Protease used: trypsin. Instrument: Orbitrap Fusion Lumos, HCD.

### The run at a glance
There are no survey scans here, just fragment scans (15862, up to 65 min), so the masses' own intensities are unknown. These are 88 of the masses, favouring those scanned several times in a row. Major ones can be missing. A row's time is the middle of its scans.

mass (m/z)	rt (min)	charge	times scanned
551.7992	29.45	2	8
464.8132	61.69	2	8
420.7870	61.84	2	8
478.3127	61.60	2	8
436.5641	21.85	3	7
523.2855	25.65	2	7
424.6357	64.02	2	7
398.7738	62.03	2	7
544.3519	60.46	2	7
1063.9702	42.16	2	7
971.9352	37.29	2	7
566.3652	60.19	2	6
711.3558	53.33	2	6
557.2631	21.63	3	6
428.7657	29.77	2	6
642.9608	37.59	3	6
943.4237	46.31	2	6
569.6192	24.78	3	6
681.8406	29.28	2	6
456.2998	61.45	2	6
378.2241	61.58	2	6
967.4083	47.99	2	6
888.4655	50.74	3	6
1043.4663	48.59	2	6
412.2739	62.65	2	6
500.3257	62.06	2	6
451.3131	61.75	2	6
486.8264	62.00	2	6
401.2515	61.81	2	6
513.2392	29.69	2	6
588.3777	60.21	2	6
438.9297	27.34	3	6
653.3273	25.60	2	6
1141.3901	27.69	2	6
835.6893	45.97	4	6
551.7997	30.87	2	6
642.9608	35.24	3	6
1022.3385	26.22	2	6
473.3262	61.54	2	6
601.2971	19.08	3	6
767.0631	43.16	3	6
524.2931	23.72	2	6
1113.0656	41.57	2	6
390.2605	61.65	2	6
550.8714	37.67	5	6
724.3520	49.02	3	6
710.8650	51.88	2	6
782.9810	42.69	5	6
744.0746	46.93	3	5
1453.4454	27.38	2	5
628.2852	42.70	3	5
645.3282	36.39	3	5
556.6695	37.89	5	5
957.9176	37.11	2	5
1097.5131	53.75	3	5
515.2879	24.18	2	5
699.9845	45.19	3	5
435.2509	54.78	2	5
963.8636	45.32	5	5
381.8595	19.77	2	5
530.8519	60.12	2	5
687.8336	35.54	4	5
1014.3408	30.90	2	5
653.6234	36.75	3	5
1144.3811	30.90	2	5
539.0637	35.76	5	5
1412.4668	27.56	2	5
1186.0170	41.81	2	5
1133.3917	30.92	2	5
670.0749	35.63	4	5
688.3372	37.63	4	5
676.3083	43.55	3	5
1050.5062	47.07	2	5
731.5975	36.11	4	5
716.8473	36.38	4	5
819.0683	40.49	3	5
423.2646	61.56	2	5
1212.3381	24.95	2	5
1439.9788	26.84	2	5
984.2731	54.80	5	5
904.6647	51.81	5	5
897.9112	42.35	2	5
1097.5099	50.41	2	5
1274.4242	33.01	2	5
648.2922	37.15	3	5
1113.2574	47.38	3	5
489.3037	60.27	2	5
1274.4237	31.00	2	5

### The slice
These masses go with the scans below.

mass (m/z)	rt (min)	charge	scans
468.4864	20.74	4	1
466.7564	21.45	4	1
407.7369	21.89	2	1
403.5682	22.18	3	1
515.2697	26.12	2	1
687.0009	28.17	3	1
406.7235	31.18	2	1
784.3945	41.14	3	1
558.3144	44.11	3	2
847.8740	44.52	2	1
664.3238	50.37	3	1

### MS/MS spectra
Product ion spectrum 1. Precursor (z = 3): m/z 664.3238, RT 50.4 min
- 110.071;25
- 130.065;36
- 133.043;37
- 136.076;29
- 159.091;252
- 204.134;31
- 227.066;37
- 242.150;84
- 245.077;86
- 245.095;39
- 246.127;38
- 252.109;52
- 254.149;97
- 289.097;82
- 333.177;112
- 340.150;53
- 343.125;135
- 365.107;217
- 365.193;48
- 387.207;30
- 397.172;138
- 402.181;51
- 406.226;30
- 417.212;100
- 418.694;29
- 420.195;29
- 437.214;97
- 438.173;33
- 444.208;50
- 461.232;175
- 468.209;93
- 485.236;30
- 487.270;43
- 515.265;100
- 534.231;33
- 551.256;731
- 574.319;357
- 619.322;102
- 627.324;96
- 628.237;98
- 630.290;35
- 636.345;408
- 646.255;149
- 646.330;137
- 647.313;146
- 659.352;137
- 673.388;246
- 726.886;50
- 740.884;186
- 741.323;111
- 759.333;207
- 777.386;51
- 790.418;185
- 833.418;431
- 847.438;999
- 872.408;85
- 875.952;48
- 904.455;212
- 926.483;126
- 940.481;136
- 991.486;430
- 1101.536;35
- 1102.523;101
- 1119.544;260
Possible peptides: {"EDLGAC[Carbamidomethyl]LLQSAC[Carbamidomethyl]VLQEGK": "99%"}
Peak assignments: 133.043: C(cam) immonium, 204.134: y2, 227.066: b2-H2O, 242.150: LQ internal, 245.077: b2, 289.097: GAC[Carbamidomethyl] internal, 333.177: y3, 340.150: b3-H2O, 387.207: C[Carbamidomethyl]LL internal, 397.172: b4-H2O, 402.181: LGAC[Carbamidomethyl] internal, 417.212: y7 2+, 444.208: y4-NH3, 461.232: y4, 468.209: b5-H2O, 515.265: C[Carbamidomethyl]LLQ internal, 574.319: y5, 628.237: b6-H2O, 646.255: b6, 673.388: y6, 741.323: b7-H2O, 759.333: b7, 833.418: y7, 904.455: y8, 991.486: y9, 1101.536: y10-H2O, 1102.523: y10-NH3, 1119.544: y10

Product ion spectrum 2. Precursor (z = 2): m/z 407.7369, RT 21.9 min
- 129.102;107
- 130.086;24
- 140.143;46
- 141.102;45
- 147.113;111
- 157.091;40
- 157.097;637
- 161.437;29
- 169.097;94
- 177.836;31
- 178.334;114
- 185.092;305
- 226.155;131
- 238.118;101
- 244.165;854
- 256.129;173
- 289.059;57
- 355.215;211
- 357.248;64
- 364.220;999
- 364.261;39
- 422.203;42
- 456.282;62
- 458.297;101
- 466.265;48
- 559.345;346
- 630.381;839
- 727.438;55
Possible peptides: {"SPATTLPK": "99%"}
Peak assignments: 129.102: y1-H2O, 130.086: y1-NH3, 141.102: PA-CO internal, 147.113: y1, 157.097: a2, 169.097: PA internal, 185.092: b2, 226.155: y2-H2O, 238.118: b3-H2O, 244.165: y2, 256.129: b3, 355.215: y7-H2O 2+, 357.248: y3, 364.220: y7 2+, 458.297: y4, 559.345: y5, 630.381: y6, 727.438: y7

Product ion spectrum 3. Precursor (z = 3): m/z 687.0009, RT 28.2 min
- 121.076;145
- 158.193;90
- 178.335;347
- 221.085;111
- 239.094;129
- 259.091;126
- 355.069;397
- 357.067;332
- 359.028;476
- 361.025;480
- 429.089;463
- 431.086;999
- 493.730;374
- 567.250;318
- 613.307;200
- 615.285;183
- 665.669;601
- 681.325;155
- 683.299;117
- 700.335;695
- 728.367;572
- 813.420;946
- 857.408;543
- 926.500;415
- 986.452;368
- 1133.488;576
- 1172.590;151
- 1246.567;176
Possible peptides: {"RATDNGLEEM[Oxidation]ILSSNHQK": "90%"}
Peak assignments: 259.091: EE internal, 493.730: b9 2+, 567.250: b10 2+, 613.307: y5, 615.285: b6, 665.669: precursor-CH4SO 3+, 681.325: precursor-NH3 3+, 700.335: y6, 728.367: b7, 813.420: y7, 857.408: b8, 926.500: y8, 986.452: b9, 1133.488: b10, 1246.567: b11

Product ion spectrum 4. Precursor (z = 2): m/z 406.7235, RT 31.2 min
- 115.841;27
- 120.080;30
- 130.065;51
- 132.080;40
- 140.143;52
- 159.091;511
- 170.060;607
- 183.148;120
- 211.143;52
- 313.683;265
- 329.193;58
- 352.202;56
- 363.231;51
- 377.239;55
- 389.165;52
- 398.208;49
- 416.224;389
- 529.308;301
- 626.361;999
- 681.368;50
Possible peptides: {"WPISGPR": "99%"}
Peak assignments: 159.091: W immonium, 183.148: PI-CO internal, 211.143: PI internal, 313.683: y6 2+, 329.193: y3, 398.208: precursor-NH3 2+, 416.224: y4, 529.308: y5, 626.361: y6

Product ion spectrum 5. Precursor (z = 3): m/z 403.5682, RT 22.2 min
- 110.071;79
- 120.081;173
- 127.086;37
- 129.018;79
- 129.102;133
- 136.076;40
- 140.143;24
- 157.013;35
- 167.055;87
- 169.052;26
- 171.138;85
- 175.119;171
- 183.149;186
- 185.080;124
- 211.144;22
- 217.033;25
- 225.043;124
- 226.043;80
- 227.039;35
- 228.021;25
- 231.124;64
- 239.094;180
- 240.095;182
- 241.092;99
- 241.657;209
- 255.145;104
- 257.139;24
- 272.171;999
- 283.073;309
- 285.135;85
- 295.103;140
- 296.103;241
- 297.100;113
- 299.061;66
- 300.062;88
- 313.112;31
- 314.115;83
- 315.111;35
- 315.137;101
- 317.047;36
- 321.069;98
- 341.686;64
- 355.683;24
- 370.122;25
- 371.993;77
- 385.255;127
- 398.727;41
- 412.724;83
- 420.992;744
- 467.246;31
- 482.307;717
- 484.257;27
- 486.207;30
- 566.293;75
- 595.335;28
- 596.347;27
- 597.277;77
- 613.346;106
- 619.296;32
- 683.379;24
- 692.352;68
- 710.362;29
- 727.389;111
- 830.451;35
Possible peptides: {"LKHFSNPIPR": "99%"}
Peak assignments: 110.071: H immonium, 120.081: F immonium, 175.119: y1, 183.149: PI-CO internal, 211.144: PI internal, 241.657: y4 2+, 255.145: y2-NH3, 257.139: HF-CO internal, 272.171: y2, 285.135: HF internal, 355.683: b6-NH3 2+, 385.255: y3, 412.724: b7 2+, 482.307: y4, 484.257: y8 2+, 486.207: HFSN internal, 595.335: b5-H2O, 596.347: y5, 613.346: b5, 683.379: y6, 710.362: b6-NH3, 727.389: b6, 830.451: y7

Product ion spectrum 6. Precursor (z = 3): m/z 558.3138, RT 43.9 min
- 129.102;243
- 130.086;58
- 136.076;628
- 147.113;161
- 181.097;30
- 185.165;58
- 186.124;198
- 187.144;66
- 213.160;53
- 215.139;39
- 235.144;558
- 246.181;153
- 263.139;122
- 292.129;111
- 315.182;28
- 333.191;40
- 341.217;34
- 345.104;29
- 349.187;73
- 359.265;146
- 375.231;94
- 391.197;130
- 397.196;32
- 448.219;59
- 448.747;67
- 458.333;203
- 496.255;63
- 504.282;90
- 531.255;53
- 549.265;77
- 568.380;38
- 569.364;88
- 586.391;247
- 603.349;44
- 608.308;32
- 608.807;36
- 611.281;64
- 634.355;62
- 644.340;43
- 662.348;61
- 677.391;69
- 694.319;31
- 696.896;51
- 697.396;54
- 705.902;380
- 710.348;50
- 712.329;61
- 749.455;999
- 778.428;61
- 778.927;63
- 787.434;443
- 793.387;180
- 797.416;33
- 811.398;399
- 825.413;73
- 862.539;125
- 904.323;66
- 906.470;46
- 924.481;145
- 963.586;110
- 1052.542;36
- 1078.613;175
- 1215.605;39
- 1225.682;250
Possible peptides: {"VYGKFDTIYQVLVK": "99%"}
Peak assignments: 129.102: y1-H2O, 130.086: y1-NH3, 136.076: Y immonium, 147.113: y1, 185.165: VL-CO internal, 186.124: GK internal, 187.144: TI-CO internal, 213.160: VL internal, 215.139: TI internal, 235.144: a2, 246.181: y2, 263.139: b2, 292.129: YQ internal, 333.191: GKF internal, 341.217: QVL internal, 349.187: YGK internal, 359.265: y3, 375.231: y6 2+, 391.197: KFD internal, 397.196: b7-H2O 2+, 448.219: GKFD internal, 458.333: y4, 496.255: YGKF internal, 504.282: IYQV internal, 569.364: y5-NH3, 586.391: y5, 608.308: b10 2+, 608.807: b10 2+ 13C, 677.391: y11 2+, 696.896: y12-H2O 2+, 697.396: y12-NH3 2+, 705.902: y12 2+, 710.348: b6, 749.455: y6, 778.428: y13-H2O 2+, 778.927: y13-NH3 2+, 787.434: y13 2+, 793.387: b7-H2O, 811.398: b7, 862.539: y7, 906.470: b8-H2O, 924.481: b8, 963.586: y8, 1078.613: y9, 1215.605: b10, 1225.682: y10

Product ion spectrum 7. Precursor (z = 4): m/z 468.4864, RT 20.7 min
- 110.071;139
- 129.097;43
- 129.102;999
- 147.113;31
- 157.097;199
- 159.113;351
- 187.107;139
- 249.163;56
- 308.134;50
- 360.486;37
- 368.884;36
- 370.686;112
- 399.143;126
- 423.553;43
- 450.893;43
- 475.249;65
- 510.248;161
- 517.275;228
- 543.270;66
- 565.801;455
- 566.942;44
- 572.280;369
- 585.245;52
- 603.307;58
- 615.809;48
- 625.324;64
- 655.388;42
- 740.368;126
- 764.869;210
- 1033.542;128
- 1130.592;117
Possible peptides: {"GVSVTC[Carbamidomethyl]HPPPVHQAQEK": "99%"}
Peak assignments: 110.071: H immonium, 129.102: a2, 147.113: y1, 157.097: b2, 159.113: VS-CO internal, 187.107: VS internal, 370.686: y6 2+, 399.143: TC[Carbamidomethyl]H internal, 475.249: y4, 510.248: y13 3+, 517.275: y9 2+, 543.270: y14 3+, 565.801: y10 2+, 572.280: y15 3+, 603.307: y5, 625.324: y11-H2O 2+, 740.368: y6, 764.869: y13 2+, 1033.542: y9, 1130.592: y10

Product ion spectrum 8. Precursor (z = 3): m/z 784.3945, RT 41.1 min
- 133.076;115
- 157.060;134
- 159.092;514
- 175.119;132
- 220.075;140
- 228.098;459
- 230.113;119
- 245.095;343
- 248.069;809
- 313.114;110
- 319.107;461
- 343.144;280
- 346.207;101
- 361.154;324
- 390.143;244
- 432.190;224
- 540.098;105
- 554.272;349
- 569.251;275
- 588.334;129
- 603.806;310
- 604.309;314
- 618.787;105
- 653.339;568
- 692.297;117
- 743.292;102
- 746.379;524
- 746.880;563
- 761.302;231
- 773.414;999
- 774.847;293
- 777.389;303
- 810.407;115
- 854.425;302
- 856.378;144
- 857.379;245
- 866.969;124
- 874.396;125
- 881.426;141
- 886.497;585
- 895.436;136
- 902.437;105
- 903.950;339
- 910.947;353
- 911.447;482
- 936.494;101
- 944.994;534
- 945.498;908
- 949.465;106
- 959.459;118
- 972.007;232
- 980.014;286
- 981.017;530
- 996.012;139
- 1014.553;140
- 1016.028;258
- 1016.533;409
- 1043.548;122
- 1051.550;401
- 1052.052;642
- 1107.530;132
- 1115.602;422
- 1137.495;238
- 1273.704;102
Possible peptides: {"C[Carbamidomethyl]SLALPHDENVTQLGQELAQK": "99%"}
Peak assignments: 220.075: a2, 248.069: b2, 343.144: b3-H2O, 346.207: y3, 361.154: b3, 432.190: b4, 569.251: b10 2+, 588.334: y5, 618.787: b11 2+, 692.297: PHDENV internal, 773.414: y7, 886.497: y8, 895.436: y16-NH3 2+, 903.950: y16 2+, 996.012: y18 2+, 1014.553: y9, 1043.548: y19-H2O 2+, 1115.602: y10, 1137.495: b10

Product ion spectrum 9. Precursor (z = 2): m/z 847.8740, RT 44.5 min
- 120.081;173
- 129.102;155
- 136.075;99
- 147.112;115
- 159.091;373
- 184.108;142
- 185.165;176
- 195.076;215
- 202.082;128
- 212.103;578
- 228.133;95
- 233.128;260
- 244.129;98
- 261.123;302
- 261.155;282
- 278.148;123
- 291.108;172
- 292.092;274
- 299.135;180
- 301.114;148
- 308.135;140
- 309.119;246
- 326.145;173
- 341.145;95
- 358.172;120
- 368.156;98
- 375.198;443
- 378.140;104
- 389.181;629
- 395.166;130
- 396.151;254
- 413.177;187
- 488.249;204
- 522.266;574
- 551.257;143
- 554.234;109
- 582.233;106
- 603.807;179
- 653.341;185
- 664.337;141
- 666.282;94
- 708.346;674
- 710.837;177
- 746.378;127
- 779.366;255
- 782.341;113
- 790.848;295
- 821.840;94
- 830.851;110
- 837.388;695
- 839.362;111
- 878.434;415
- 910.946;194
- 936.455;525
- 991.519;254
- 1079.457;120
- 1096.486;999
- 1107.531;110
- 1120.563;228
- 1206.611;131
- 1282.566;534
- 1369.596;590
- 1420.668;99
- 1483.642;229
Possible peptides: {"NPNSWC[Carbamidomethyl]VEWFNNK": "99%"}
Peak assignments: 120.081: F immonium, 129.102: y1-H2O, 147.112: y1, 159.091: W immonium, 184.108: a2, 195.076: b2-NH3, 202.082: NS internal, 212.103: b2, 244.129: y2-NH3, 261.155: y2, 299.135: PNS internal, 308.135: b3-H2O, 309.119: b3-NH3, 326.145: b3, 358.172: y3-NH3, 375.198: y3, 395.166: b4-H2O, 396.151: b4-NH3, 413.177: b4, 522.266: y4, 582.233: b5-NH3, 708.346: y5, 782.341: y12-NH3 2+, 790.848: y12 2+, 837.388: y6, 839.362: precursor-NH3 2+, 936.455: y7, 1079.457: y8-NH3, 1096.486: y8, 1282.566: y9, 1369.596: y10, 1483.642: y11

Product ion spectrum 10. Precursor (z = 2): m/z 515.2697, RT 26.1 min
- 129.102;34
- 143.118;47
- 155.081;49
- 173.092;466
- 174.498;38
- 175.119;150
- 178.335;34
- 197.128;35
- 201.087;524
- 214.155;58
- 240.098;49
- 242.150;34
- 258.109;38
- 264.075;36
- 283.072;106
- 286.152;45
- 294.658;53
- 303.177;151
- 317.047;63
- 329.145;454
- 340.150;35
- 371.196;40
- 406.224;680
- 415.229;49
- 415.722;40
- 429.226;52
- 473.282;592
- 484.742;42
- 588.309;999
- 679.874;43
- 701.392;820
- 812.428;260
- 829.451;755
Possible peptides: {"AEQLDGLQR": "99%"}
Peak assignments: 173.092: a2, 175.119: y1, 201.087: b2, 214.155: QL-CO internal, 240.098: EQ-H2O internal, 242.150: QL internal, 258.109: EQ internal, 286.152: y2-NH3, 294.658: y5 2+, 303.177: y2, 329.145: b3, 406.224: y7-H2O 2+, 415.229: y7 2+, 473.282: y4, 588.309: y5, 701.392: y6, 812.428: y7-NH3, 829.451: y7

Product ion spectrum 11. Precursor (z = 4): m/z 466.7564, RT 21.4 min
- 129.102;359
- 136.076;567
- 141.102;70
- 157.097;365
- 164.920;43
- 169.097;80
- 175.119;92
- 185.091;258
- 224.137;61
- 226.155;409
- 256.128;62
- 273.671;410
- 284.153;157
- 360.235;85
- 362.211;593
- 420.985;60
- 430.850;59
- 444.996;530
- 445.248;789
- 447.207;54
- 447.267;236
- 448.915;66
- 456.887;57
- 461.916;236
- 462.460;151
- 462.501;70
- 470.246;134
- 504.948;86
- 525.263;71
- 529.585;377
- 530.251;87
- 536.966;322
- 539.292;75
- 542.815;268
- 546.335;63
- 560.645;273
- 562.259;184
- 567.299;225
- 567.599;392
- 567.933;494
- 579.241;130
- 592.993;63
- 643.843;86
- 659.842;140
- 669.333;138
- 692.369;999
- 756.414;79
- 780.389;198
Possible peptides: {"SPAPKPSDLRPGDVSGKR": "99%"}
Peak assignments: 141.102: PA-CO internal, 157.097: a2, 169.097: PA internal, 175.119: y1, 185.091: b2, 224.137: y4 2+, 226.155: PK internal, 256.128: b3, 273.671: y5 2+, 360.235: y3, 362.211: y10 3+, 444.996: y17 4+, 445.248: y17 4+ 13C, 447.267: y4, 461.916: y13 3+, 462.501: precursor-NH3 4+, 525.263: PKPSD internal, 536.966: y15 3+, 542.815: y10 2+, 546.335: y5, 560.645: y16 3+, 592.993: y17 3+, 643.843: y12 2+, 659.842: b13 2+, 692.369: y13 2+, 756.414: y14 2+, 780.389: b8

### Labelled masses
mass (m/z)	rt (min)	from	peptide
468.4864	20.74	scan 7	GVSVTC[Carbamidomethyl]HPPPVHQAQEK
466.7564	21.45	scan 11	SPAPKPSDLRPGDVSGKR
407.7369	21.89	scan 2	SPATTLPK
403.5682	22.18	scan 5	LKHFSNPIPR
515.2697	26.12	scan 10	AEQLDGLQR
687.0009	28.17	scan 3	RATDNGLEEM[Oxidation]ILSSNHQK
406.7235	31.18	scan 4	WPISGPR
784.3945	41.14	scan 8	C[Carbamidomethyl]SLALPHDENVTQLGQELAQK
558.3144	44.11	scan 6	VYGKFDTIYQVLVK
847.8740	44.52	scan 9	NPNSWC[Carbamidomethyl]VEWFNNK
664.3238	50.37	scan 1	EDLGAC[Carbamidomethyl]LLQSAC[Carbamidomethyl]VLQEGK